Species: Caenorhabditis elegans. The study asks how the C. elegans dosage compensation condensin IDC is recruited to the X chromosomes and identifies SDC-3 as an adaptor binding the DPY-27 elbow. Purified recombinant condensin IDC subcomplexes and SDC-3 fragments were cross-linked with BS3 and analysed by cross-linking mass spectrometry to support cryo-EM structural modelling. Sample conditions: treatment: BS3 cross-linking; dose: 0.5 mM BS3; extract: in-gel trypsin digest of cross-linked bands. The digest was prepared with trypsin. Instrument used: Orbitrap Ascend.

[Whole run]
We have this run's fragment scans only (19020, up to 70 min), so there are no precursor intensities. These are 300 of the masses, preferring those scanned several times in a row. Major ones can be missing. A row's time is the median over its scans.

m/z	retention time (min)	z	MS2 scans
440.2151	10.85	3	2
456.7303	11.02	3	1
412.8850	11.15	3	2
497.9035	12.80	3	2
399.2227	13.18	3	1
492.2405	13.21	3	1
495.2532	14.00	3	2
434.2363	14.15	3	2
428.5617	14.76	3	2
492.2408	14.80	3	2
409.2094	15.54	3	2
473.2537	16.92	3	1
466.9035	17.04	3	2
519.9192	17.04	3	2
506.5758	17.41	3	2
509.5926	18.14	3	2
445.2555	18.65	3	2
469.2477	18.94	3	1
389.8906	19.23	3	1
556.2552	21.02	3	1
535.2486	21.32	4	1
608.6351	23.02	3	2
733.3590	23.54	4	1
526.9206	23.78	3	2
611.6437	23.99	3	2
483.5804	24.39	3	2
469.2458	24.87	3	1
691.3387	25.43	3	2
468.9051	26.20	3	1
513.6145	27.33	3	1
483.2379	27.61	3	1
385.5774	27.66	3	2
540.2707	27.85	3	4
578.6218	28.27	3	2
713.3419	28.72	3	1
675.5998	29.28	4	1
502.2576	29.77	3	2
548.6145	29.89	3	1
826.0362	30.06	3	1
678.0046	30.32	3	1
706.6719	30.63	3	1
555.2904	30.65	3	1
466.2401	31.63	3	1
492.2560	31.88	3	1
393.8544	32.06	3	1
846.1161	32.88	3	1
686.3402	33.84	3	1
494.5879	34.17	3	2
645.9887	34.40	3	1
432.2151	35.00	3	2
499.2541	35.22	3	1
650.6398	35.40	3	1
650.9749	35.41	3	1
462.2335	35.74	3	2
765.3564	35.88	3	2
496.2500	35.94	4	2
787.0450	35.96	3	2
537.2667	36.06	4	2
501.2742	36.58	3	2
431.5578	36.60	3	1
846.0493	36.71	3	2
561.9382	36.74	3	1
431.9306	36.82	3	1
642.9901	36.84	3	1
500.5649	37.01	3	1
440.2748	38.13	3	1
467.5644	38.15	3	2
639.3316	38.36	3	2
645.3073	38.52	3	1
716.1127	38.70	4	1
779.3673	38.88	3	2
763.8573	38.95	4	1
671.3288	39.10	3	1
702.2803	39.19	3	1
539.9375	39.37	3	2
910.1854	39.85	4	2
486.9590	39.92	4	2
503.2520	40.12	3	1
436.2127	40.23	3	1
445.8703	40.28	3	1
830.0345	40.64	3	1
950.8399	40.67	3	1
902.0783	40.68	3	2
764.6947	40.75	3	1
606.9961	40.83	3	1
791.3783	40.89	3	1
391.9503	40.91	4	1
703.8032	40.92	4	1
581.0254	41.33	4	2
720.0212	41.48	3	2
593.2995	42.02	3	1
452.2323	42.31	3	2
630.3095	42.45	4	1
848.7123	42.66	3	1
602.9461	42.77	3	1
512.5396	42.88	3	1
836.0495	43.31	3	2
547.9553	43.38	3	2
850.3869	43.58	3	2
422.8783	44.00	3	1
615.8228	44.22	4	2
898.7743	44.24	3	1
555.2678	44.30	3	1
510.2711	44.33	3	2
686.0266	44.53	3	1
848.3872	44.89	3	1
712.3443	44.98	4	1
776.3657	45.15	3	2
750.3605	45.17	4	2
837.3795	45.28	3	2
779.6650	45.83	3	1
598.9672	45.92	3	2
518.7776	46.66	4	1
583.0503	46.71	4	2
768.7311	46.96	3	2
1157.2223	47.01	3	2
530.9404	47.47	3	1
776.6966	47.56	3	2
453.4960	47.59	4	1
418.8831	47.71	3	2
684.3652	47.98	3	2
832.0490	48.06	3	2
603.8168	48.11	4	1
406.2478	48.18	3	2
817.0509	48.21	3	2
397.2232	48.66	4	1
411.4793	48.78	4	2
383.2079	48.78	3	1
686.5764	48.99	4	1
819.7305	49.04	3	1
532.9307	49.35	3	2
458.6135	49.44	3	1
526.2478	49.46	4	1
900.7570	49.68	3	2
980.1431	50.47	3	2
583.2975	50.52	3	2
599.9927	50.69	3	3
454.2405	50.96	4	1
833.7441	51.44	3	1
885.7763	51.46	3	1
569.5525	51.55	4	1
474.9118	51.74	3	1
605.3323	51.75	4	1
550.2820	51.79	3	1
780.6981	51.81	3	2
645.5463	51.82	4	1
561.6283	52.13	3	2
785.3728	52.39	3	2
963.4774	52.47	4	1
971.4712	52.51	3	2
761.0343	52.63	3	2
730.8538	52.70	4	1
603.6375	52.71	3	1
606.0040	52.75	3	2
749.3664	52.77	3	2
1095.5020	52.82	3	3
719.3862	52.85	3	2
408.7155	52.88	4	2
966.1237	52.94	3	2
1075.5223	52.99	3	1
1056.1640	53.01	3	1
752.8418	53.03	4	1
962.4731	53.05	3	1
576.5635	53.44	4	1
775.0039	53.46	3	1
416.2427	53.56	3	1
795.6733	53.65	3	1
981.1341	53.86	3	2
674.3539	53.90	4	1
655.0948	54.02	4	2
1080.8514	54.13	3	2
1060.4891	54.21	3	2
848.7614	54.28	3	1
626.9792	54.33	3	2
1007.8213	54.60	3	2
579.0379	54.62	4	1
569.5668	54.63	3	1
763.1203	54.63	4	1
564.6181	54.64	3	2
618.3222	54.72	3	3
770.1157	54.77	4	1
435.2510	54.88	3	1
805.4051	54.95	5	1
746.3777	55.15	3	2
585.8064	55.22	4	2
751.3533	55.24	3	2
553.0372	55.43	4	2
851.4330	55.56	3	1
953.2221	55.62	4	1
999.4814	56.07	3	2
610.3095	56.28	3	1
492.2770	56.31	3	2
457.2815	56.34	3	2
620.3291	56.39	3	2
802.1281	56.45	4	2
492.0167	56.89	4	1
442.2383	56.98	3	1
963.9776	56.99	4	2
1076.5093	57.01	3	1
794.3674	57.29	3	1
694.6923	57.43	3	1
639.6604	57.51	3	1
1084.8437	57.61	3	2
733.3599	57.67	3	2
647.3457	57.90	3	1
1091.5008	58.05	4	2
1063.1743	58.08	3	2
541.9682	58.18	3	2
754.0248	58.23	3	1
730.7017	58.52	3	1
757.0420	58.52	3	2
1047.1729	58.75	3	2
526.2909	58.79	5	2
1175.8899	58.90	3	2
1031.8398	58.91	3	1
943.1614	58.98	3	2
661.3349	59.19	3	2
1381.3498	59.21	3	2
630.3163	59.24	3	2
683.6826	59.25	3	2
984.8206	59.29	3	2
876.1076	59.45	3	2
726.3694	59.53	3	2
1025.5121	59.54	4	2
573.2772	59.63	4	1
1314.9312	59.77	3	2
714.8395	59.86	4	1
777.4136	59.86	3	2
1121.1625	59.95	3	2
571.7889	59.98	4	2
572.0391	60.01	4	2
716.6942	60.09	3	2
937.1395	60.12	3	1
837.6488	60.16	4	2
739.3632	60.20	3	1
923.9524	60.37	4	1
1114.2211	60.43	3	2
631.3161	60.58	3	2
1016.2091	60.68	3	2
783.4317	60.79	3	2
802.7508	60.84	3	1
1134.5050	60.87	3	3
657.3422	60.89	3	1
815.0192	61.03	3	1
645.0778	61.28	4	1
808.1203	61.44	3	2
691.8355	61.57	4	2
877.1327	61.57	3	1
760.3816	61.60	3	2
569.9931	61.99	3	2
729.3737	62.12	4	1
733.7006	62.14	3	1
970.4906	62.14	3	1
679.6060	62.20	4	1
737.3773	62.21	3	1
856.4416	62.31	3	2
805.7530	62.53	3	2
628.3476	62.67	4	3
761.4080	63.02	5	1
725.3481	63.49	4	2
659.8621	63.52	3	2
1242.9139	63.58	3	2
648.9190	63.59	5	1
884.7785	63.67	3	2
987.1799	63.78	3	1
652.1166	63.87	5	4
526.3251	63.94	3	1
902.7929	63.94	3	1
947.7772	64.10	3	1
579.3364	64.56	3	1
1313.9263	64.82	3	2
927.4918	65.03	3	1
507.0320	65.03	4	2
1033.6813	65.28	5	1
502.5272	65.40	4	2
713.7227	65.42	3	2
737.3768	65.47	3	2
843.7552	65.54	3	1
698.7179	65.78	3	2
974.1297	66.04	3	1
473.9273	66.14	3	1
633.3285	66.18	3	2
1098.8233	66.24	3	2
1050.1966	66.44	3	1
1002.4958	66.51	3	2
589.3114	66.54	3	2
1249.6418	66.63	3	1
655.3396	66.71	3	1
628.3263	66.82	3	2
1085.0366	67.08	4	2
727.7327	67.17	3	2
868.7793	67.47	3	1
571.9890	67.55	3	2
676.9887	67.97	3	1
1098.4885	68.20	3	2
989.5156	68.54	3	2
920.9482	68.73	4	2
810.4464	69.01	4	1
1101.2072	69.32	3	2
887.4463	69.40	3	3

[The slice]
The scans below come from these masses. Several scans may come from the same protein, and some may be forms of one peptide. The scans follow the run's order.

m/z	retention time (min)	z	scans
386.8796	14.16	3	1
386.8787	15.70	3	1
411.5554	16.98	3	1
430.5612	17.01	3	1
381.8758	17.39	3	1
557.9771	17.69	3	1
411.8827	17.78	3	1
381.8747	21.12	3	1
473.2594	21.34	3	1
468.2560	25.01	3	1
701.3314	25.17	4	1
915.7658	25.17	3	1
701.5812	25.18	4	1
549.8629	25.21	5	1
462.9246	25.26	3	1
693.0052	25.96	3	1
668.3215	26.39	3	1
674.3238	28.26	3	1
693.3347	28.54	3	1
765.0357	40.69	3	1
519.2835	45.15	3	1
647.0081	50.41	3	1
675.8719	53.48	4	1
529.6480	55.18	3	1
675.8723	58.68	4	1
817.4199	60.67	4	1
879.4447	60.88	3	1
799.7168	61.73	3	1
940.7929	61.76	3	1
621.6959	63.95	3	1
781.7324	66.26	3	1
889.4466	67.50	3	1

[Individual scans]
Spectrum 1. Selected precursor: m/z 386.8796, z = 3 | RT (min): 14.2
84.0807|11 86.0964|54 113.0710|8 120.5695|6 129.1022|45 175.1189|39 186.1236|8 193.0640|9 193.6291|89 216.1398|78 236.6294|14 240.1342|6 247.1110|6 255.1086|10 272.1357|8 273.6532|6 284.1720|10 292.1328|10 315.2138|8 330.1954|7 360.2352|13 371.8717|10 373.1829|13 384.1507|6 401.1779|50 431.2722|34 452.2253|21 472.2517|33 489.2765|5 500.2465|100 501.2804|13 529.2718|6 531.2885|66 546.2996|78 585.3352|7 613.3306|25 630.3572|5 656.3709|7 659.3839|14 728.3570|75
Fragment assignments: y1 +R = 175.1189 | y2 +K(+57.02) = 360.2352 | y3 +A = 431.2722 | y3(2+) = 216.1398 | y4 +D = 546.2996 | y4(2+) = 273.6532 | y5 +L = 659.3839 | y5(2+) = 330.1954 | b2 +DR = 272.1357 | b3 +E = 401.1779 | b4 +V = 500.2465 | b5 +L = 613.3306 | b6 +D = 728.3570 | y4-NH3 = 529.2718 | b2-NH3 = 255.1086 | b3-NH3 = 384.1507 | a3 = 373.1829 | a4 = 472.2517 | a5 = 585.3352 | imm(L/I) = 86.0964
What it could be:
1) DREVLDAK(+57.02)R	high
From: Mitotic chromosome and X-chromosome-associated protein mix-1 (mix-1, Q09591)

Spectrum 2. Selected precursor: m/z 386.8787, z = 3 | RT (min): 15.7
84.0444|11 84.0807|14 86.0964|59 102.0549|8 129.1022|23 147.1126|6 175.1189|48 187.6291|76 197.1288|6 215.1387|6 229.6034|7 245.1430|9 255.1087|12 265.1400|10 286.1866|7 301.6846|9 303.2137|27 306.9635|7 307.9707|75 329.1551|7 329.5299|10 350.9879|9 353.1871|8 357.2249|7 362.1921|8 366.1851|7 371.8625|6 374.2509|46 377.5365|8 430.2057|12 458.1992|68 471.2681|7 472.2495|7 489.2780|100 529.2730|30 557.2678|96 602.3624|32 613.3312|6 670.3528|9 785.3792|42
Fragment assignments: y1 +R = 175.1189 | y2 +K = 303.2137 | y3 +A = 374.2509 | y3(2+) = 187.6291 | y4 +D = 489.2780 | y4(2+) = 245.1430 | y5 +L = 602.3624 | y5(2+) = 301.6846 | y8(3+) +REV = 329.5299 | b2 +(+57.02)-DR = 329.1551 | b3 +E = 458.1992 | b3(2+) = 229.6034 | b4 +V = 557.2678 | b5 +L = 670.3528 | b6 +D = 785.3792 | y2-NH3 = 286.1866 | y3-NH3 = 357.2249 | y4-H2O = 471.2681 | y4-NH3 = 472.2495 | a3 = 430.2057 | a4 = 529.2730 | imm(E-H2O) = 84.0444 | imm(K-NH3) = 84.0807 | imm(L/I) = 86.0964 | imm(E) = 102.0549
What it could be:
1) (+57.02)-DREVLDAKR	low
2) DRE(+57.02)VLDAKR	very low
3) D(+57.02)REVLDAKR	very low
Localization is not certain.
From: Mitotic chromosome and X-chromosome-associated protein mix-1 (mix-1, Q09591), if the peptide is right

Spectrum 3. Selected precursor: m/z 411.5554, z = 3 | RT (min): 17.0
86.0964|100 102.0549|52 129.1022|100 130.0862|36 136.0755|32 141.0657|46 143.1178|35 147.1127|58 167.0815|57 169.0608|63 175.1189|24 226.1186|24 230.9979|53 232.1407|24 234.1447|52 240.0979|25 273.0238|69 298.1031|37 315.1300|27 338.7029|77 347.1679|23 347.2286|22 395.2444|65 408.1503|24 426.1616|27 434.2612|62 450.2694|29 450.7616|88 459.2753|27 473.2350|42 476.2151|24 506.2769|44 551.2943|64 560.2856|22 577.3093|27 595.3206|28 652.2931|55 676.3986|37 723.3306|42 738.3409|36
Fragment assignments: y1 +K = 147.1127 | y2 +S = 234.1447 | y3 +L = 347.2286 | y4 +S = 434.2612 | y6 +NK = 676.3986 | y6(2+) = 338.7029 | y7(2+) +I = 395.2444 | y8(2+) +Q = 459.2753 | y1-H2O = 129.1022 | y1-NH3 = 130.0862 | y8-H2O(2+) = 450.2694 | y8-NH3(2+) = 450.7616 | b2-H2O = 169.0608 | b3-H2O = 298.1031 | b4-H2O = 426.1616 | a1 = 102.0549 | int GEQ = 315.1300 | imm(L/I) = 86.0964
What it could be:
1) EGEQINKSLSK	very high
From: Mitotic chromosome and X-chromosome-associated protein mix-1 (mix-1, Q09591)

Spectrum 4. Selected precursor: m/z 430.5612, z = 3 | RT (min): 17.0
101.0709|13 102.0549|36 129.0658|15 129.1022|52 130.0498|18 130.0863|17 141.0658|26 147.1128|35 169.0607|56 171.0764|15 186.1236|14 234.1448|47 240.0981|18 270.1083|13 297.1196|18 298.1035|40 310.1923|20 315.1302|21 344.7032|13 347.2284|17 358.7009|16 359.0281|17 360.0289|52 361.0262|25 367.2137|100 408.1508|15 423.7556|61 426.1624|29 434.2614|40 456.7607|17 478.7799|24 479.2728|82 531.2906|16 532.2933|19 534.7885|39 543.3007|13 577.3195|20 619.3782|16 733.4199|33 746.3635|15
Relative to scan 3, the neutral mass is about 57.02 Da heavier. Recurring here: that scan's y1, y2, y3 and y4. Moved by the same mass, divided by the ion's charge: scan 3's y6 to 733.4199, y6(2+) to 367.2137, y7(2+) to 423.7556.
Fragment assignments: y1 +K = 147.1128 | y2 +S = 234.1448 | y3 +L = 347.2284 | y4 +S = 434.2614 | y5 +K(+57.02) = 619.3782 | y5(2+) = 310.1923 | y6 +N = 733.4199 | y6(2+) = 367.2137 | y7(2+) +I = 423.7556 | y1-H2O = 129.1022 | y1-NH3 = 130.0863 | y6-NH3(2+) = 358.7009 | y8-H2O(2+) = 478.7799 | y8-NH3(2+) = 479.2728 | y9-H2O(2+) = 543.3007 | b2-H2O = 169.0607 | b3-H2O = 298.1035 | b4-H2O = 426.1624 | a1 = 102.0549 | int GEQ-H2O = 297.1196 | int GEQ = 315.1302 | imm(Q) = 101.0709
What it could be:
1) EGEQINK(+57.02)SLSK	high
From: Mitotic chromosome and X-chromosome-associated protein mix-1 (mix-1, Q09591)

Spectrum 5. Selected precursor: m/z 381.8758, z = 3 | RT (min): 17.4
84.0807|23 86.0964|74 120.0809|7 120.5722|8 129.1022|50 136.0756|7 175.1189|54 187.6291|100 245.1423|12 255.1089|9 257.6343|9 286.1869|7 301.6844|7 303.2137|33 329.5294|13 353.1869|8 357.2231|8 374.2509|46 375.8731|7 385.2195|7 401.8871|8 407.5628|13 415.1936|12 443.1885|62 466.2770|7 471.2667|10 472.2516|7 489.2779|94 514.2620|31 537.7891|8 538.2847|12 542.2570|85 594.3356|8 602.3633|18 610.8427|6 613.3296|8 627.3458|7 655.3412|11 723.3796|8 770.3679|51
Fragment assignments: y1 +R = 175.1189 | y2 +K = 303.2137 | y3 +A = 374.2509 | y3(2+) = 187.6291 | y4 +D = 489.2779 | y4(2+) = 245.1423 | y5 +L = 602.3633 | y5(2+) = 301.6844 | y8(3+) +REV = 329.5294 | b3 +(+42.01)-DRE = 443.1885 | b4 +V = 542.2570 | b5 +L = 655.3412 | b6 +D = 770.3679 | y2-NH3 = 286.1869 | y3-NH3 = 357.2231 | y4-H2O = 471.2667 | y4-NH3 = 472.2516 | a3 = 415.1936 | a4 = 514.2620 | a5 = 627.3458 | parent-H2O(3+) = 375.8731 | int REV = 385.2195 | imm(K-NH3) = 84.0807 | imm(L/I) = 86.0964
What it could be:
1) (+42.01)-DREVLDAKR	moderate
From: Mitotic chromosome and X-chromosome-associated protein mix-1 (mix-1, Q09591), if the peptide is right

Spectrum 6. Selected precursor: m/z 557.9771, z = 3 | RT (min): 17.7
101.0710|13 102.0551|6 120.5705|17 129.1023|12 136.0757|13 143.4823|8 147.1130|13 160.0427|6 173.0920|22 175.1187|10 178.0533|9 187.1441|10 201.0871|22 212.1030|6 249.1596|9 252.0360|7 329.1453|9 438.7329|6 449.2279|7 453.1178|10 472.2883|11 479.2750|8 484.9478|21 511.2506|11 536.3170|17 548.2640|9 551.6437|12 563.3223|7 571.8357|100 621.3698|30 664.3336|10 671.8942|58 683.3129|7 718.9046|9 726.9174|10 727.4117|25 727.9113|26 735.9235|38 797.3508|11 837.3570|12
Fragment assignments: no assignments
What it could be: unassigned

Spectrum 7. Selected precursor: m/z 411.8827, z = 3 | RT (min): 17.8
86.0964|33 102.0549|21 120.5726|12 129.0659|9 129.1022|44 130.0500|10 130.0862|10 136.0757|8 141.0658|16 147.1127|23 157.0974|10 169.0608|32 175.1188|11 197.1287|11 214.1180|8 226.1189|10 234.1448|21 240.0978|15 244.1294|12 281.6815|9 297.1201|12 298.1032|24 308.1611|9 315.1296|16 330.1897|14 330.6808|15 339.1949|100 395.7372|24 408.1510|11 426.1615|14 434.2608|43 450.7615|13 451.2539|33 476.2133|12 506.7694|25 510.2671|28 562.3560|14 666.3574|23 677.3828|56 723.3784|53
Against scan 3, the neutral mass is about 0.98 Da heavier. The peaks in common include that scan's y1, y2 and y4. Shifted by that mass, divided by the ion's charge: scan 3's y6 to 677.3828, y6(2+) to 339.1949, y7(2+) to 395.7372.
Fragment assignments: y1 +K = 147.1127 | y2 +S = 234.1448 | y4 +SL = 434.2608 | y5 +K = 562.3560 | y5(2+) = 281.6815 | y6 +N(+0.98) = 677.3828 | y6(2+) = 339.1949 | y7(2+) +I = 395.7372 | y1-H2O = 129.1022 | y1-NH3 = 130.0862 | y6-H2O(2+) = 330.1897 | y6-NH3(2+) = 330.6808 | y8-H2O(2+) = 450.7615 | y8-NH3(2+) = 451.2539 | b2-H2O = 169.0608 | b3-H2O = 298.1032 | b4-H2O = 426.1615 | a1 = 102.0549 | int N(+0.98)K = 244.1294 | int GEQ-H2O = 297.1201 | int GEQ = 315.1296 | imm(L/I) = 86.0964
What it could be:
1) EGEQIN(+0.98)KSLSK	very high
From: Mitotic chromosome and X-chromosome-associated protein mix-1 (mix-1, Q09591)

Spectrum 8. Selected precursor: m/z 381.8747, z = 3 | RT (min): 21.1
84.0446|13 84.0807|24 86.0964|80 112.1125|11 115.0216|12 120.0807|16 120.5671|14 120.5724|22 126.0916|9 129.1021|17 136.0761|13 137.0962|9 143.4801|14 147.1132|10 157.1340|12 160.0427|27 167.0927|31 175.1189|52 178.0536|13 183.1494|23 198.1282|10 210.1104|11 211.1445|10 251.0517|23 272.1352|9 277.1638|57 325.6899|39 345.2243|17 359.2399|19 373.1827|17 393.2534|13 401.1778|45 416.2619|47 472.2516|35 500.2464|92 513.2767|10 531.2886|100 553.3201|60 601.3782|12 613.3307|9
Compared with scan 1, this peptide measures about 15.01 Da lighter. The peaks in common include that scan's b2, b3, b4, b5 and y1. Shifted by that mass: scan 1's y2 to 345.2243, y3 to 416.2619, y4 to 531.2886.
Fragment assignments: y1 +R = 175.1189 | y2 +K(+42.01) = 345.2243 | y3 +A = 416.2619 | y4 +D = 531.2886 | b2 +DR = 272.1352 | b3 +E = 401.1778 | b4 +V = 500.2464 | b5 +L = 613.3307 | y4-H2O = 513.2767 | a3 = 373.1827 | a4 = 472.2516 | imm(E-H2O) = 84.0446 | imm(L/I) = 86.0964 | imm(K(ac)-NH3) = 126.0916
What it could be:
1) DREVLDAK(+42.01)R	high
From: Mitotic chromosome and X-chromosome-associated protein mix-1 (mix-1, Q09591)

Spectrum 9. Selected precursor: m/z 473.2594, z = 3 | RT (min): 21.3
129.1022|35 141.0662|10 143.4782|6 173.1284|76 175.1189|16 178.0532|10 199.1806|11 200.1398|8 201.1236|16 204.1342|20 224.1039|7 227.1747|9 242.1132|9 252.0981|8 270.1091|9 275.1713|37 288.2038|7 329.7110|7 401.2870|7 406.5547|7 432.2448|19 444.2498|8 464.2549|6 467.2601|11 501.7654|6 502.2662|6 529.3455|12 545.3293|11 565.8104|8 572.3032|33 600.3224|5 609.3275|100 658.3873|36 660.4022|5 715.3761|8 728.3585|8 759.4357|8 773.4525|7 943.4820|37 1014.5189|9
Fragment assignments: no assignments
What it could be: not identified

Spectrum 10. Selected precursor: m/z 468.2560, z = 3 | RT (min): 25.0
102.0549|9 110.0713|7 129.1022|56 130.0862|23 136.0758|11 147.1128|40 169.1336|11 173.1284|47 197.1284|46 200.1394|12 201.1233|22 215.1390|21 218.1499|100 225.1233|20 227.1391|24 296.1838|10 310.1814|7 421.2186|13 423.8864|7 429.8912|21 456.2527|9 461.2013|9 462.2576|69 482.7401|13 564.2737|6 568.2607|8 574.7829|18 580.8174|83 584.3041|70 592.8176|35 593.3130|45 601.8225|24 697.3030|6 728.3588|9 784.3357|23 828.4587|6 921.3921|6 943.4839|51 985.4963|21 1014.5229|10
Fragment assignments: y1 +K = 147.1128 | y2 +A = 218.1499 | y10(2+) = 580.8174 | b10(2+) = 593.3130 | y1-H2O = 129.1022 | y1-NH3 = 130.0862 | y2-H2O = 200.1394 | y2-NH3 = 201.1233 | b2-H2O = 225.1233 | b10-H2O(2+) = 584.3041 | a1 = 102.0549 | a2 = 215.1390 | parent-H2O(3+) = 462.2576
What it could be:
1) (+42.01)-SLSKDREVLDAK	very low
From: Mitotic chromosome and X-chromosome-associated protein mix-1 (mix-1, Q09591), if the peptide is right

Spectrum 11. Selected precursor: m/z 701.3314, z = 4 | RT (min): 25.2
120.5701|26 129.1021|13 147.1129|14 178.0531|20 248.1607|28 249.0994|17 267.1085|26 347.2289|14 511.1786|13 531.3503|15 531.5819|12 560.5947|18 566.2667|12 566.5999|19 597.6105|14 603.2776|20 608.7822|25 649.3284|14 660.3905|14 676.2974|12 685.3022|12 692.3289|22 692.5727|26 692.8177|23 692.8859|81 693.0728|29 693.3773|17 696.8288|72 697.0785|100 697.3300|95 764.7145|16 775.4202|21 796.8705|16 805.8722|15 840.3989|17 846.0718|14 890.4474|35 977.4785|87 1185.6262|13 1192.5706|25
Fragment assignments: y1 +K = 147.1129 | y2 +T = 248.1607 | y3 +V = 347.2289 | y5 +AL = 531.3503 | y6 +E = 660.3905 | y7 +D = 775.4202 | y8 +D = 890.4474 | y9 +S = 977.4785 | y11 +SQ = 1192.5706 | y21(3+) = 764.7145 | y23(3+) +ED = 846.0718 | b2 +EH = 267.1085 | b4 +ED = 511.1786 | b12(2+) = 685.3022 | b14(2+) +IQ = 805.8722 | b15(3+) +S = 566.5999 | y1-H2O = 129.1021 | b2-H2O = 249.0994 | b12-H2O(2+) = 676.2974 | b14-H2O(2+) = 796.8705 | parent-H2O(4+) = 696.8288 | parent-NH3(4+) = 697.0785 | parent-NH3(4+) isotope = 697.3300
What it could be:
1) EHEDSKAANSK(+57.02)DIQSQSDDEALVTK	very low
2) EHEDSK(+57.02)AANSKDIQSQSDDEALVTK	very low
3) EHEDSKAANSKD(+57.02)IQSQSDDEALVTK	very low
Localization is not certain.
From: Mitotic chromosome and X-chromosome-associated protein mix-1 (mix-1, Q09591), if the peptide is right

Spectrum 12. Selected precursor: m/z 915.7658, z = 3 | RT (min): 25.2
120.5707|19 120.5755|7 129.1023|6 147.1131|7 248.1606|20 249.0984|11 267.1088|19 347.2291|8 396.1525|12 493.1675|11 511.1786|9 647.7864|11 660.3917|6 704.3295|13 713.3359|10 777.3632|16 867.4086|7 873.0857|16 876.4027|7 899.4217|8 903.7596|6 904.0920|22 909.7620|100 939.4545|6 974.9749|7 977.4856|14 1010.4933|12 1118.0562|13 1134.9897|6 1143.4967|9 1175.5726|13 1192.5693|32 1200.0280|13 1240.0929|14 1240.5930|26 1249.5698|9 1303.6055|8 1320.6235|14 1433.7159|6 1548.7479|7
Fragment assignments: y1 +K = 147.1131 | y2 +T = 248.1606 | y3 +V = 347.2291 | y6 +EAL = 660.3917 | y9 +SDD = 977.4856 | y11 +SQ = 1192.5693 | y12 +Q = 1320.6235 | y13 +I = 1433.7159 | y14 +D = 1548.7479 | y17(2+) +NSK = 939.4545 | y18(2+) +A = 974.9749 | y19(2+) +A = 1010.4933 | y21(2+) +SK = 1118.0562 | y22(2+) +D = 1175.5726 | y23(2+) +E = 1240.0929 | b2 +EH = 267.1088 | b3 +E = 396.1525 | b4 +D = 511.1786 | b13(2+) = 713.3359 | b14(2+) +Q = 777.3632 | b21(2+) = 1143.4967 | b22(2+) +L = 1200.0280 | b23(2+) +V = 1249.5698 | y1-H2O = 129.1023 | y12-NH3 = 1303.6055 | b2-H2O = 249.0984 | b4-H2O = 493.1675 | b12-H2O(2+) = 647.7864 | b13-H2O(2+) = 704.3295 | b16-NH3(2+) = 876.4027 | b21-NH3(2+) = 1134.9897 | parent-H2O(3+) = 909.7620 | y23(2+) isotope = 1240.5930
What it could be:
1) EHEDSKAANSKDIQSQSDDEALVTK	very high
From: Mitotic chromosome and X-chromosome-associated protein mix-1 (mix-1, Q09591)

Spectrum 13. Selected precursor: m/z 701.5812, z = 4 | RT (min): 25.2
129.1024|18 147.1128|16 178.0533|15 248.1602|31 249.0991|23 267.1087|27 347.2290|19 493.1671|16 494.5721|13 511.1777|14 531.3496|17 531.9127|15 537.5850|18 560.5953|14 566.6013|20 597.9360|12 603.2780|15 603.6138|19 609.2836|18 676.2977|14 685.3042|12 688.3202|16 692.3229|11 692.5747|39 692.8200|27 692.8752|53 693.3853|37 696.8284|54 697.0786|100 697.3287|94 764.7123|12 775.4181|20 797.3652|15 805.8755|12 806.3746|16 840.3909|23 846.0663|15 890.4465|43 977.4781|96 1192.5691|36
Fragment assignments: y1 +K = 147.1128 | y2 +T = 248.1602 | y3 +V = 347.2290 | y5 +AL = 531.3496 | y7 +DE = 775.4181 | y8 +D = 890.4465 | y9 +S = 977.4781 | y11 +SQ = 1192.5691 | b2 +EH = 267.1087 | b4 +ED = 511.1777 | y1-H2O = 129.1024 | b2-H2O = 249.0991 | b4-H2O = 493.1671 | b14-H2O(2+) = 797.3652 | parent-H2O(4+) = 697.0786 | parent-H2O(4+) isotope = 697.3287
What it could be:
1) EHEDSKAANSK(+58.01)DIQSQSDDEALVTK	very low
2) EHEDSK(+58.01)AANSKDIQSQSDDEALVTK	very low
Localization is not certain.
From: Mitotic chromosome and X-chromosome-associated protein mix-1 (mix-1, Q09591), if the peptide is right

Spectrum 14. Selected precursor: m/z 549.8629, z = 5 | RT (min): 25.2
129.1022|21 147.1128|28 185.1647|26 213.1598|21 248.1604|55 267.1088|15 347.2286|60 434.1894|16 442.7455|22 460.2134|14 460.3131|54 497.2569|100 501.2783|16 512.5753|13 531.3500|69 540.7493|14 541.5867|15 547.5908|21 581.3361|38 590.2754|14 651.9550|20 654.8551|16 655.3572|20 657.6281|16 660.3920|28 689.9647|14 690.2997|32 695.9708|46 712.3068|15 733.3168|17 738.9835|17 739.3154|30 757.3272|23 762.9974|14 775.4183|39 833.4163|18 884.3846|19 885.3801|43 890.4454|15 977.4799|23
Same neutral mass as scan 12, in a different charge state and at about the same time. Shared peaks include scan 12's b2, y1, y2, y3, y6 and y9.
Fragment assignments: y1 +K = 147.1128 | y2 +T = 248.1604 | y3 +V = 347.2286 | y4 +L = 460.3131 | y5 +A = 531.3500 | y6 +E = 660.3920 | y7 +D = 775.4183 | y8 +D = 890.4454 | y9 +S = 977.4799 | b2 +EH = 267.1088 | b15(3+) = 547.5908 | b16(3+) +Q = 590.2754 | b18(3+) +SD = 657.6281 | b19(3+) +D = 695.9708 | b20(3+) +E = 738.9835 | y1-H2O = 129.1022 | int LV-CO = 185.1647 | int LV = 213.1598 | b20(3+) isotope = 739.3154
What it could be:
1) EHEDSKAANSKDIQSQSDDEALVTK	high
From: Mitotic chromosome and X-chromosome-associated protein mix-1 (mix-1, Q09591)

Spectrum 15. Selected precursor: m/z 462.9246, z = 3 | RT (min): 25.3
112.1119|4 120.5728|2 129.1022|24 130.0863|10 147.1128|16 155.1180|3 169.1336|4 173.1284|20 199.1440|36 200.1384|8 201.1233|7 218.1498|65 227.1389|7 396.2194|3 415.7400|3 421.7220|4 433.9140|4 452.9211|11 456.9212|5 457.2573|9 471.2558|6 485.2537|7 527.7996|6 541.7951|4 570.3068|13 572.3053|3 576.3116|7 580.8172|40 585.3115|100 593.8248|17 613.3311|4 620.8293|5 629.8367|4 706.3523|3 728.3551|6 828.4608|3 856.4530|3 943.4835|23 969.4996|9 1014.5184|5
Fragment assignments: y1 +K = 147.1128 | y2 +A = 218.1498 | y7(2+) = 415.7400 | y10(2+) +SKD = 580.8172 | b2 +(+26.02)-SL = 227.1389 | b7(2+) = 421.7220 | b8(2+) +V = 471.2558 | b9(2+) +L = 527.7996 | b10(2+) +D = 585.3115 | b11(2+) +A = 620.8293 | y1-H2O = 129.1022 | y1-NH3 = 130.0863 | y2-H2O = 200.1384 | y2-NH3 = 201.1233 | y10-NH3(2+) = 572.3053 | b10-H2O(2+) = 576.3116 | a2 = 199.1440 | parent-H2O(3+) = 456.9212
What it could be:
1) (+26.02)-SLSKDREVLDAK	high
From: Mitotic chromosome and X-chromosome-associated protein mix-1 (mix-1, Q09591)

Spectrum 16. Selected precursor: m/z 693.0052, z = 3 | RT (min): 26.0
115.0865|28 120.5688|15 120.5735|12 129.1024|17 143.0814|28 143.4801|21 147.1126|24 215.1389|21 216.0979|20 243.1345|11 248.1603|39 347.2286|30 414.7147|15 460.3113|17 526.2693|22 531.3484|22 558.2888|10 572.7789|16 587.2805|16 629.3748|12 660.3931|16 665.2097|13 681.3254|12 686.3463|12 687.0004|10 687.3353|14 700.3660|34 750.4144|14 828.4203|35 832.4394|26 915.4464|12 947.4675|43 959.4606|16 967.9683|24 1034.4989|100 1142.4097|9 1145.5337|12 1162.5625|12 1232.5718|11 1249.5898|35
Compared with scan 12, the neutral mass is about 668.28 Da lighter. Recurring here: that scan's y1, y2, y3 and y6.
Fragment assignments: y1 +K = 147.1126 | y2 +T = 248.1603 | y3 +V = 347.2286 | y4 +L = 460.3113 | y5 +A = 531.3484 | y6 +E = 660.3931 | y7 +D(+57.02) = 832.4394 | y8 +D = 947.4675 | y9 +S = 1034.4989 | y10 +Q = 1162.5625 | y11 +S = 1249.5898 | y17(2+) = 967.9683 | b2 +AA = 143.0814 | b6 = 587.2805 | b7 +I = 700.3660 | b8 +Q = 828.4203 | b8(2+) = 414.7147 | b9 +S = 915.4464 | y1-H2O = 129.1024 | y10-NH3 = 1145.5337 | y10-H2O(2+) = 572.7789 | y11-NH3 = 1232.5718 | y17-NH3(2+) = 959.4606 | a2 = 115.0865 | parent-H2O(3+) = 687.0004 | parent-NH3(3+) = 687.3353 | int QS = 216.0979
What it could be:
1) AANSKDIQSQSDD(+57.02)EALVTK	moderate
From: Mitotic chromosome and X-chromosome-associated protein mix-1 (mix-1, Q09591), if the peptide is right

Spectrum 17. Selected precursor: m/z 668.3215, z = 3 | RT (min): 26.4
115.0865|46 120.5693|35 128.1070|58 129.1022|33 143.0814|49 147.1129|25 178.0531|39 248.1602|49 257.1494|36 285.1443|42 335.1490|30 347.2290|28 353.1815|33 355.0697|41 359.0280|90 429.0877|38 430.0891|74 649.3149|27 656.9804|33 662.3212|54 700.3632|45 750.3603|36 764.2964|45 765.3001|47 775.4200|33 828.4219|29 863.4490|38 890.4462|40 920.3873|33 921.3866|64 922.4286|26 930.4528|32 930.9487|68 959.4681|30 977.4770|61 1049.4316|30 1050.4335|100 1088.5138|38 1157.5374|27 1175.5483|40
Against scan 12, this peptide measures about 742.33 Da lighter. Shared peaks include that scan's y1, y2, y3 and y9.
Fragment assignments: y1 +K = 147.1129 | y2 +T = 248.1602 | y3 +V = 347.2290 | y7 = 775.4200 | y8 +D = 890.4462 | y9 +S = 977.4770 | y10 +Q(-17.03) = 1088.5138 | y11 +S = 1175.5483 | y17(2+) = 930.9487 | b2 +AA = 143.0814 | b7 = 700.3632 | b8 +Q = 828.4219 | y1-H2O = 129.1022 | y9-H2O = 959.4681 | y11-H2O = 1157.5374 | y17-NH3(2+) = 922.4286 | a2 = 115.0865 | parent-H2O(3+) = 662.3212
What it could be:
1) AANSKDIQSQ(-17.03)SDDEALVTK	moderate
From: Mitotic chromosome and X-chromosome-associated protein mix-1 (mix-1, Q09591), if the peptide is right

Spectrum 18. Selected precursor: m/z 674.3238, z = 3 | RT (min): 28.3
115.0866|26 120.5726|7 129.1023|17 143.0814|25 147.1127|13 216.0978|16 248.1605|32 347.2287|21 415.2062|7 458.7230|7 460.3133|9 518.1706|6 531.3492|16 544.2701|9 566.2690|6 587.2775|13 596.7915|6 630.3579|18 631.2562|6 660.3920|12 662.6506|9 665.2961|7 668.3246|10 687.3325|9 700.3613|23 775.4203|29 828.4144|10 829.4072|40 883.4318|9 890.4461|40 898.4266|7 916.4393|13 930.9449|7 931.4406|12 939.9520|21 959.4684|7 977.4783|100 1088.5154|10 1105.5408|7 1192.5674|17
Against scan 12, this peptide measures about 724.33 Da lighter. Recurring here: scan 12's y1, y2, y3, y6, y9 and y11. Shifted by that mass, divided by the ion's charge: scan 12's b14(2+) to 415.2062 (b8(2+) here).
Fragment assignments: y1 +K = 147.1127 | y2 +T = 248.1605 | y3 +V = 347.2287 | y4 +L = 460.3133 | y5 +A = 531.3492 | y6 +E = 660.3920 | y7 +D = 775.4203 | y8 +D = 890.4461 | y9 +S = 977.4783 | y10 +Q = 1105.5408 | y11 +S = 1192.5674 | y11(2+) = 596.7915 | y17(2+) = 939.9520 | b2 +AA = 143.0814 | b6 = 587.2775 | b7 +I = 700.3613 | b8 +Q(+0.98) = 829.4072 | b8(2+) = 415.2062 | b9 +S = 916.4393 | b9(2+) = 458.7230 | b11(2+) +QS = 566.2690 | y1-H2O = 129.1023 | y9-H2O = 959.4684 | y10-NH3 = 1088.5154 | y10-H2O(2+) = 544.2701 | y17-H2O(2+) = 930.9449 | y17-NH3(2+) = 931.4406 | b9-H2O = 898.4266 | a2 = 115.0866 | parent-H2O(3+) = 668.3246 | int SQ = 216.0978
What it could be:
1) AANSKDIQ(+0.98)SQSDDEALVTK	high
From: Mitotic chromosome and X-chromosome-associated protein mix-1 (mix-1, Q09591)

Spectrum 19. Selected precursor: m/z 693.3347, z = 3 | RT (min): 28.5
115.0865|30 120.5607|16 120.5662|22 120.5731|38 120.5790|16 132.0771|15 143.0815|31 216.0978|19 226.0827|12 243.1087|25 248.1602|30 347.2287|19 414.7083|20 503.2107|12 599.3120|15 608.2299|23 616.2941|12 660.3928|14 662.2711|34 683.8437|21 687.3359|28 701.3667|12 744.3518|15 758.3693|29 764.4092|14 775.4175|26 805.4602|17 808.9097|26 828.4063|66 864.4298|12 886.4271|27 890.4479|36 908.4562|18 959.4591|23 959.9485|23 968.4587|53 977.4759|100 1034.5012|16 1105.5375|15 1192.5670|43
Against scan 18, the neutral mass is about 57.03 Da heavier. Recurring here: scan 18's y2, y3, y6, y7, y8, y9, y10 and y11. Moved by the same mass, divided by the ion's charge: scan 18's b8 to 886.4271, y17(2+) to 968.4587.
Fragment assignments: y2 +TK = 248.1602 | y3 +V = 347.2287 | y6 +EAL = 660.3928 | y7 +D = 775.4175 | y8 +D = 890.4479 | y9 +S = 977.4759 | y10 +Q = 1105.5375 | y11 +S = 1192.5670 | y17(2+) = 968.4587 | b2 +AA = 143.0815 | b7 = 758.3693 | b8 +Q = 886.4271 | y9-H2O = 959.4591 | y17-NH3(2+) = 959.9485 | a2 = 115.0865 | parent-H2O(3+) = 687.3359 | int QS = 216.0978 | int NSK(+58.01)D = 503.2107
What it could be:
1) AANSK(+58.01)DIQSQSDDEALVTK	moderate
From: Mitotic chromosome and X-chromosome-associated protein mix-1 (mix-1, Q09591), if the peptide is right

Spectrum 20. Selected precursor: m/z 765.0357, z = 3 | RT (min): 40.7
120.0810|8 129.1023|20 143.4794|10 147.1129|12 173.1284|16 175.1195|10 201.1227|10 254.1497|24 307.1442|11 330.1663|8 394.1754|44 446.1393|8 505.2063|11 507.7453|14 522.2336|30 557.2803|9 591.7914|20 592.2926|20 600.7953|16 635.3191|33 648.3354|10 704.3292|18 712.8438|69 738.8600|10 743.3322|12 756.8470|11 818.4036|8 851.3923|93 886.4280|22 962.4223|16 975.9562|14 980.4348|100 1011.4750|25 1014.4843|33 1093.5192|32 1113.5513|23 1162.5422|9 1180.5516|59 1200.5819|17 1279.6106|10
Fragment assignments: y1 +K = 147.1129 | y2 +C(+57.02) = 307.1442 | y3 +S = 394.1754 | y4 +Q = 522.2336 | y5 +I = 635.3191 | y7 +SE = 851.3923 | y8 +E = 980.4348 | y9 +I = 1093.5192 | y10 +S = 1180.5516 | y11 +V = 1279.6106 | y17(2+) = 975.9562 | y18(2+) +A = 1011.4750 | b9 = 886.4280 | b10 +Q = 1014.4843 | b10(2+) = 507.7453 | b11 +V = 1113.5513 | b11(2+) = 557.2803 | b12 +S = 1200.5819 | b12(2+) = 600.7953 | y1-H2O = 129.1023 | y4-NH3 = 505.2063 | y8-H2O = 962.4223 | y10-H2O = 1162.5422 | b3-H2O = 254.1497 | b12-H2O(2+) = 591.7914 | b13-H2O(2+) = 648.3354 | int SI-CO = 173.1284 | int SI = 201.1227 | int SIE = 330.1663 | b12-H2O(2+) isotope = 592.2926
What it could be:
1) GTIANDKGEQVSIESEIQSC(+57.02)K	moderate

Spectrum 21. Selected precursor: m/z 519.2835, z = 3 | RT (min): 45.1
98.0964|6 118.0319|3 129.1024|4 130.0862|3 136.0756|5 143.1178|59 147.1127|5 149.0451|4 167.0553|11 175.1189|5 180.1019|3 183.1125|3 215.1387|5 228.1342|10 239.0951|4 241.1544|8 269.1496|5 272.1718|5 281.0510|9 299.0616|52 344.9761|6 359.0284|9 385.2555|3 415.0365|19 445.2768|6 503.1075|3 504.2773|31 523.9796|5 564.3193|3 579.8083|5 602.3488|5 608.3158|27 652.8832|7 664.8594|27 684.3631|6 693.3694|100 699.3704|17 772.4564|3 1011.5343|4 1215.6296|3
Fragment assignments: y1 +R = 175.1189 | y2 +P = 272.1718 | y3 +L = 385.2555 | y9 = 1215.6296 | y9(2+) = 608.3158 | y11(2+) +IG = 693.3694 | y11-H2O(2+) = 684.3631 | a2 = 143.1178 | int GIG = 228.1342 | imm(Y) = 136.0756
What it could be:
1) IGIGLC(+57.02)HEYKLPR	very low
2) IGGILC(+57.02)HEYKLPR	very low
Two adjacent residues could be the other way round.

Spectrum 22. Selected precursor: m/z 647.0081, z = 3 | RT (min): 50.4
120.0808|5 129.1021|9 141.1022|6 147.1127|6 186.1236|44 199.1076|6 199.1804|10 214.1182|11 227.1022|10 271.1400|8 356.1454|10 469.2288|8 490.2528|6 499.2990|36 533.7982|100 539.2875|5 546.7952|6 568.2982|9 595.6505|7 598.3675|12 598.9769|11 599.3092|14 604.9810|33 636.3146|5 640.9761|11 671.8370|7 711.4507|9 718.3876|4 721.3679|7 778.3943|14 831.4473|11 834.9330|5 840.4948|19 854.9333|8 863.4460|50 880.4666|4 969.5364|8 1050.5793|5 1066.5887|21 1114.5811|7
Fragment assignments: y7 = 880.4666 | y9 +PH = 1114.5811 | y11(2+) +NN = 671.8370 | y12(2+) +V = 721.3679 | y13(2+) +N = 778.3943 | y14(2+) +L = 834.9330 | y15(2+) +G = 863.4460 | b2 +(+57.02)-GV = 214.1182 | b3 +G = 271.1400 | y9-CH4SO = 1050.5793 | y15-CH4SO(2+) = 831.4473 | y15-NH3(2+) = 854.9333 | a2 = 186.1236 | imm(F) = 120.0808
What it could be:
1) (+57.02)-GVGLNVNNPHFLIM(+15.99)QGR	very low
From: Mitotic chromosome and X-chromosome-associated protein mix-1 (mix-1, Q09591), if the peptide is right

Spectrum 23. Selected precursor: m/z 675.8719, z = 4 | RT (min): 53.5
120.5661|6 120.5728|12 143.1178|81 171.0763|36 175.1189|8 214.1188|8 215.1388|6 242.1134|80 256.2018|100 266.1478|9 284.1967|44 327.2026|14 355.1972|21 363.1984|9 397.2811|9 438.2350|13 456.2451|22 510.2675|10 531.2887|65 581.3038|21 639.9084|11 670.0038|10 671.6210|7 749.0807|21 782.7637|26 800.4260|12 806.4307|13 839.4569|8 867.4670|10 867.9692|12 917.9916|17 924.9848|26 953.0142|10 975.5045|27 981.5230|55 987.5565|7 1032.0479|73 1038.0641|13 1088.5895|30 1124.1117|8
Fragment assignments: no assignments
What it could be: none found

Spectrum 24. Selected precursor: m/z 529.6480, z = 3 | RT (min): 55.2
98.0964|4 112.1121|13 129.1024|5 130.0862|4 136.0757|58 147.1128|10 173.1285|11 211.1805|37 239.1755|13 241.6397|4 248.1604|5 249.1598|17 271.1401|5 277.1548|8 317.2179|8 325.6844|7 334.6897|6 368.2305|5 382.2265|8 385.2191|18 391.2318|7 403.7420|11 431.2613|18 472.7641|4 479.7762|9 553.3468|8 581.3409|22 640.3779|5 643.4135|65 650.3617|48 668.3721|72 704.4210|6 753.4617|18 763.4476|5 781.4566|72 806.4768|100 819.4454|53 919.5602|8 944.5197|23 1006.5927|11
Fragment assignments: y1 +K = 147.1128 | y3 +GL = 317.2179 | y6(2+) +RVY = 368.2305 | y7 +A = 806.4768 | y7(2+) = 403.7420 | y8 +I = 919.5602 | b2 +(+26.02)-VL = 239.1755 | b7 = 668.3721 | b8 +I = 781.4566 | y1-H2O = 129.1024 | y1-NH3 = 130.0862 | b7-H2O = 650.3617 | b8-H2O = 763.4476 | a1 = 98.0964 | a2 = 211.1805 | imm(Y) = 136.0757
What it could be:
1) (+26.02)-VLSIGDGIARVYGLK	very low
From: ATP synthase subunit alpha, mitochondrial (atp-1, Q9XXK1), if the peptide is right

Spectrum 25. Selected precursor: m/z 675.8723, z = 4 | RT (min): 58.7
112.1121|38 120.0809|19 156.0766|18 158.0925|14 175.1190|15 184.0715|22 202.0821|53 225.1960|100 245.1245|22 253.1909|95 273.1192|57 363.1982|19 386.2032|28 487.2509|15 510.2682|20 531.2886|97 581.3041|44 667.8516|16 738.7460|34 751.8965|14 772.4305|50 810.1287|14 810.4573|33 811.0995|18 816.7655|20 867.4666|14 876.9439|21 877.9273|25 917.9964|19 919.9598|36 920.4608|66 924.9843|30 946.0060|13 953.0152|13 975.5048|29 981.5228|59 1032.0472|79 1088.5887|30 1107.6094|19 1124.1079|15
Fragment assignments: no assignments
What it could be: none found

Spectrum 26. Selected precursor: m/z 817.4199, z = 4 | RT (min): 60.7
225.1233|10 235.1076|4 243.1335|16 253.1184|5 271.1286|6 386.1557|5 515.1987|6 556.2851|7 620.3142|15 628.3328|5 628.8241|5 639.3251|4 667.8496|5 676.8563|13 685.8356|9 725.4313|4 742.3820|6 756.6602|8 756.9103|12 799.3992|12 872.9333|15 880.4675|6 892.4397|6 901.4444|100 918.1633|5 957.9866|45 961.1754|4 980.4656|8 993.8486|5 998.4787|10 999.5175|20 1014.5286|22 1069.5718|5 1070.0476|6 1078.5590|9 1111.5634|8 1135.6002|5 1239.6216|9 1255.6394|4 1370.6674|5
Fragment assignments: y11(2+) = 628.8241 | y15(2+) = 872.9333 | y16(2+) +G = 901.4444 | y17(2+) +L = 957.9866 | y18(2+) +I = 1014.5286 | b11 = 1239.6216 | b11(2+) = 620.3142 | b12(2+) +I = 676.8563 | y16-H2O(2+) = 892.4397 | y19-H2O(2+) = 1070.0476 | b12-H2O(2+) = 667.8496
What it could be:
1) ITTVLN(-17.03)MKPEEILGMVEEAAGTKM(+15.99)YDQKK	very low
From: Mitotic chromosome and X-chromosome-associated protein mix-1 (mix-1, Q09591), if the peptide is right

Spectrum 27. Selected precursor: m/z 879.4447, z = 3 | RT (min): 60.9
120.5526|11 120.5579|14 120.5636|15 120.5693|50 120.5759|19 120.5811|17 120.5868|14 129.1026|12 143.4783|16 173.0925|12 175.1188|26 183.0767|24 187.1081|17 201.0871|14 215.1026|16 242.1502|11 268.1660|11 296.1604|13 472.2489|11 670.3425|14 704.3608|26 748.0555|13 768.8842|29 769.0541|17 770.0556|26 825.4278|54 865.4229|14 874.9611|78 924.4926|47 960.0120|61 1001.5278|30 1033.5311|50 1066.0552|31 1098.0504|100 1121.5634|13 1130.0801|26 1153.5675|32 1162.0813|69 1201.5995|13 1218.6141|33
Fragment assignments: y1 +R = 175.1188 | y12(2+) = 704.3608 | y13(2+) +E = 768.8842 | y14(2+) +L = 825.4278 | y15(2+) +V = 874.9611 | y16(2+) +V = 924.4926 | y17(2+) +A = 960.0120 | y18(2+) +M(+15.99) = 1033.5311 | y19(2+) +E = 1098.0504 | y20(2+) +Q = 1162.0813 | y21(2+) +I = 1218.6141 | b2 +(+42.01)-AS = 201.0871 | y18-CH4SO(2+) = 1001.5278 | y19-CH4SO(2+) = 1066.0552 | y20-CH4SO(2+) = 1130.0801 | y20-NH3(2+) = 1153.5675 | b2-H2O = 183.0767 | b3-H2O = 296.1604 | a2 = 173.0925 | int VD-CO = 187.1081 | int VD = 215.1026 | int IQ = 242.1502
What it could be:
1) (+42.01)-ASIQEM(+15.99)AVVLEGAQC(+57.02)IIGYRVDR	moderate
From: Condensin complex subunit dpy-26 (dpy-26, G5EGE9), if the peptide is right

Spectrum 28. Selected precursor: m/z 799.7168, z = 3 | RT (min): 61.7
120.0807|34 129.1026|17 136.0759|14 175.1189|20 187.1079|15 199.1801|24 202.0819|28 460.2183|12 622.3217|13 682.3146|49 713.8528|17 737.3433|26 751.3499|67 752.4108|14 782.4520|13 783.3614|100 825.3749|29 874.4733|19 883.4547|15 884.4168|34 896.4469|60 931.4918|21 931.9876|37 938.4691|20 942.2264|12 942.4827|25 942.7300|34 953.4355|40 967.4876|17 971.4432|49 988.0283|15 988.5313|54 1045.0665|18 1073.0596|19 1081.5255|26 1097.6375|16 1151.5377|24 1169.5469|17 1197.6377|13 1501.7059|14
Fragment assignments: no assignments
What it could be: no peptide assigned

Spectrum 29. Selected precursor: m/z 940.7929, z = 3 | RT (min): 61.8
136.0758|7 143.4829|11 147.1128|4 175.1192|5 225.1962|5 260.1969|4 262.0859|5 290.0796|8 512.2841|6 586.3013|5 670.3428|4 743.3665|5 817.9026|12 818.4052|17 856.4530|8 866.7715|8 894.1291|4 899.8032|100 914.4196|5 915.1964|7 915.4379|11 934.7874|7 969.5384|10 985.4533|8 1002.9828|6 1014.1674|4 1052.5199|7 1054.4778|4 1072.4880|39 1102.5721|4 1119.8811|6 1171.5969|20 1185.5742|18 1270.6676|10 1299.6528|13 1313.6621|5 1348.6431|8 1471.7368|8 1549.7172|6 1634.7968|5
Fragment assignments: y1 +K = 147.1128 | y2 +L = 260.1969 | y4 +HD = 512.2841 | y8 = 914.4196 | y9 +A = 985.4533 | y10 +S = 1072.4880 | y11 +I = 1185.5742 | y12 +Y = 1348.6431 | y14 +SN = 1549.7172 | b7 = 743.3665 | b8 +L = 856.4530 | b9 +L = 969.5384 | b11 +SD = 1171.5969 | b11(2+) = 586.3013 | b12 +V = 1270.6676 | b14 +SN = 1471.7368 | b15 +Y = 1634.7968 | b15(2+) = 817.9026 | y10-H2O = 1054.4778 | b13-H2O(2+) = 670.3428 | parent-NH3(3+) = 934.7874 | imm(Y) = 136.0758 | b15(2+) isotope = 818.4052
What it could be:
1) ATDLRADLLSDVSNYISADDTAHDLK with an M+1 precursor	high
From: Condensin complex subunit dpy-26 (dpy-26, G5EGE9)

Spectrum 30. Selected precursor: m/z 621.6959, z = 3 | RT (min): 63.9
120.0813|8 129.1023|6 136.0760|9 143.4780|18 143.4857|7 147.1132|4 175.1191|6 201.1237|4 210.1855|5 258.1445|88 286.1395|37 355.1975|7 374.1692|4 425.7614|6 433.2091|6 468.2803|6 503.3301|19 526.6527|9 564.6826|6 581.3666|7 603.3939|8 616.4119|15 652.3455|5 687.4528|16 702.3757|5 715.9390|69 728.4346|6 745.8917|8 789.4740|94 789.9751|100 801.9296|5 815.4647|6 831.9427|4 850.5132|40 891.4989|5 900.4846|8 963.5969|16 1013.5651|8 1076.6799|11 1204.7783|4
Fragment assignments: y1 +R = 175.1191 | y4 +SIK = 503.3301 | y5 +L = 616.4119 | y6 +A = 687.4528 | y7 +Y = 850.5132 | y7(2+) = 425.7614 | y8 +I = 963.5969 | y9 +L = 1076.6799 | y10 +K = 1204.7783 | y12(2+) +PE = 715.9390 | y13(2+) +F = 789.4740 | y13(3+) = 526.6527 | b2 +D(+57.02)I = 286.1395 | b3 +F = 433.2091 | b7 = 900.4846 | b8 +I = 1013.5651 | a2 = 258.1445 | int LS = 201.1237 | int PEK = 355.1975 | int FPE = 374.1692 | int PEKL = 468.2803 | int PEKLI = 581.3666 | imm(F) = 120.0813 | imm(Y) = 136.0760 | y13(2+) isotope = 789.9751
What it could be:
1) D(+57.02)IFPEKLIYALSIKR	very low
2) (+57.02)-DIFPEKLIYALSIKR	very low
Localization is not certain.
From: Condensin complex subunit dpy-26 (dpy-26, G5EGE9), if the peptide is right

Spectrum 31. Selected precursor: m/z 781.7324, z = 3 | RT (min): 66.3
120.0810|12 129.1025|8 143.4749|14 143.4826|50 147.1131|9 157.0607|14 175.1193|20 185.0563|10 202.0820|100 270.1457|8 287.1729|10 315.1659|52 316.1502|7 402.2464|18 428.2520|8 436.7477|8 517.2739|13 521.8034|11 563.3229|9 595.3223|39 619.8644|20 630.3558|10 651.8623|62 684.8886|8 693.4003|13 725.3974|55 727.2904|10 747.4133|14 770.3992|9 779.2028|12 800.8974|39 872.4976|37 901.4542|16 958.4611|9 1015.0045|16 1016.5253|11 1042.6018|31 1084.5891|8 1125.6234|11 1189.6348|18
Fragment assignments: y1 +R = 175.1193 | y3 +NI = 402.2464 | y4 +D = 517.2739 | y5 +L = 630.3558 | y7 +NK = 872.4976 | y7(2+) = 436.7477 | y9 +GI = 1042.6018 | y9(2+) = 521.8034 | y10 +M(+15.99) = 1189.6348 | y10(2+) = 595.3223 | y11(2+) +I = 651.8623 | y12(2+) +F = 725.3974 | y13(2+) +C(+47.98) = 800.8974 | y16(2+) +DSI = 958.4611 | y17(2+) +L = 1015.0045 | b2 +SN = 202.0820 | b3 +I = 315.1659 | b4 +L = 428.2520 | y10-CH4SO(2+) = 563.3229 | y11-CH4SO(2+) = 619.8644 | y12-CH4SO(2+) = 693.4003 | b2-NH3 = 185.0563 | a3 = 287.1729 | int LDS = 316.1502 | imm(F) = 120.0810
What it could be:
1) SNILDSIC(+47.98)FIM(+15.99)GINKLDNIR	high
From: Mitotic chromosome and X-chromosome-associated protein mix-1 (mix-1, Q09591)

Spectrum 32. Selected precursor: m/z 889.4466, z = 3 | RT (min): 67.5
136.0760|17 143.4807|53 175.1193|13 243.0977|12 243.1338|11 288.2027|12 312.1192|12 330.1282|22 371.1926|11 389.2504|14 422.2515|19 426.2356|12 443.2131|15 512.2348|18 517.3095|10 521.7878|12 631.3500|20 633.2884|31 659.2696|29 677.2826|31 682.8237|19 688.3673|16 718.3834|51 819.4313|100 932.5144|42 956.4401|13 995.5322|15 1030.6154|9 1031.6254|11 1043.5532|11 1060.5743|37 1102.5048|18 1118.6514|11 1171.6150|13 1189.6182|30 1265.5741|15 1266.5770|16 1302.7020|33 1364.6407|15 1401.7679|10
Fragment assignments: y1 +R = 175.1193 | y2 +L = 288.2027 | y3 +T = 389.2504 | y4 +Q = 517.3095 | y5 +N = 631.3500 | y6 +S = 718.3834 | y7 +T = 819.4313 | y8 +L = 932.5144 | y9 +Q = 1060.5743 | y10 +E = 1189.6182 | y11 +L = 1302.7020 | y12 +V = 1401.7679 | y17(2+) = 995.5322 | b2 +(+26.02)-TD = 243.0977 | b3 +S = 330.1282 | b4 +L = 443.2131 | b6 +SM(+15.99) = 677.2826 | b10 = 1102.5048 | b11 +Y = 1265.5741 | b12 +V = 1364.6407 | y9-NH3 = 1043.5532 | y9-H2O(2+) = 521.7878 | y10-H2O = 1171.6150 | b3-H2O = 312.1192 | b5-H2O = 512.2348 | b6-H2O = 659.2696 | b9-H2O = 956.4401 | int LE = 243.1338 | int LEQ = 371.1926 | int PSIQ = 426.2356 | int PSIQYV = 688.3673 | imm(Y) = 136.0760 | b11 isotope = 1266.5770
What it could be:
1) (+26.02)-TDSLSM(+15.99)PSIQYVLEQLTSNQTLR	moderate
From: Condensin complex subunit dpy-26 (dpy-26, G5EGE9), if the peptide is right

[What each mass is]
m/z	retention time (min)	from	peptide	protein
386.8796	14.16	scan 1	DREVLDAK(+57.02)R	mix-1
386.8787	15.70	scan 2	(+57.02)-DREVLDAKR (only a guess)	mix-1, if the peptide is right
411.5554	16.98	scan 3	EGEQINKSLSK	mix-1
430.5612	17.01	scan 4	EGEQINK(+57.02)SLSK	mix-1
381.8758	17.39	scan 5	(+42.01)-DREVLDAKR (uncertain)	mix-1, if the peptide is right
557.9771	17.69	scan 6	unknown	-
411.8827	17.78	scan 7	EGEQIN(+0.98)KSLSK	mix-1
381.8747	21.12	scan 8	DREVLDAK(+42.01)R	mix-1
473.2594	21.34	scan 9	unknown	-
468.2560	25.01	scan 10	(+42.01)-SLSKDREVLDAK (only a guess)	mix-1, if the peptide is right
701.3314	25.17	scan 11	EHEDSKAANSK(+57.02)DIQSQSDDEALVTK (only a guess)	mix-1, if the peptide is right
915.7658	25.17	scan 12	EHEDSKAANSKDIQSQSDDEALVTK	mix-1
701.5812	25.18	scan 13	EHEDSKAANSK(+58.01)DIQSQSDDEALVTK (only a guess)	mix-1, if the peptide is right
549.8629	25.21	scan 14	EHEDSKAANSKDIQSQSDDEALVTK	mix-1
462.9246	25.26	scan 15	(+26.02)-SLSKDREVLDAK	mix-1
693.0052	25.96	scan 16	AANSKDIQSQSDD(+57.02)EALVTK (uncertain)	mix-1, if the peptide is right
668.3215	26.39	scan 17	AANSKDIQSQ(-17.03)SDDEALVTK (uncertain)	mix-1, if the peptide is right
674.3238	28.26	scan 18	AANSKDIQ(+0.98)SQSDDEALVTK	mix-1
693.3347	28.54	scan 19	AANSK(+58.01)DIQSQSDDEALVTK (uncertain)	mix-1, if the peptide is right
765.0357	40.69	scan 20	GTIANDKGEQVSIESEIQSC(+57.02)K (uncertain)	-
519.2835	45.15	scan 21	IGIGLC(+57.02)HEYKLPR (only a guess)	-
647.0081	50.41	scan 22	(+57.02)-GVGLNVNNPHFLIM(+15.99)QGR (only a guess)	mix-1, if the peptide is right
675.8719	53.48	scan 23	unknown	-
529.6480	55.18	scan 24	(+26.02)-VLSIGDGIARVYGLK (only a guess)	atp-1, if the peptide is right
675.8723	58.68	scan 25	unknown	-
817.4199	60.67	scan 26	ITTVLN(-17.03)MKPEEILGMVEEAAGTKM(+15.99)YDQKK (only a guess)	mix-1, if the peptide is right
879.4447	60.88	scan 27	(+42.01)-ASIQEM(+15.99)AVVLEGAQC(+57.02)IIGYRVDR (uncertain)	dpy-26, if the peptide is right
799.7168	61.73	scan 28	unknown	-
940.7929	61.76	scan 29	ATDLRADLLSDVSNYISADDTAHDLK with an M+1 precursor	dpy-26
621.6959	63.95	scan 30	D(+57.02)IFPEKLIYALSIKR (only a guess)	dpy-26, if the peptide is right
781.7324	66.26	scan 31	SNILDSIC(+47.98)FIM(+15.99)GINKLDNIR	mix-1
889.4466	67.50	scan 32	(+26.02)-TDSLSM(+15.99)PSIQYVLEQLTSNQTLR (uncertain)	dpy-26, if the peptide is right

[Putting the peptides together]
- Scans 1, 3, 4, 7, 8, 12, 14, 15, 18 and 31: 6 peptides of Mitotic chromosome and X-chromosome-associated protein mix-1 (mix-1, Q09591). These scans cover residues 39-58, 329-348 and 350-374 of its 1244 residues. Scans 2, 5, 10, 11, 13, 16, 17, 19, 22 and 26 may belong here too.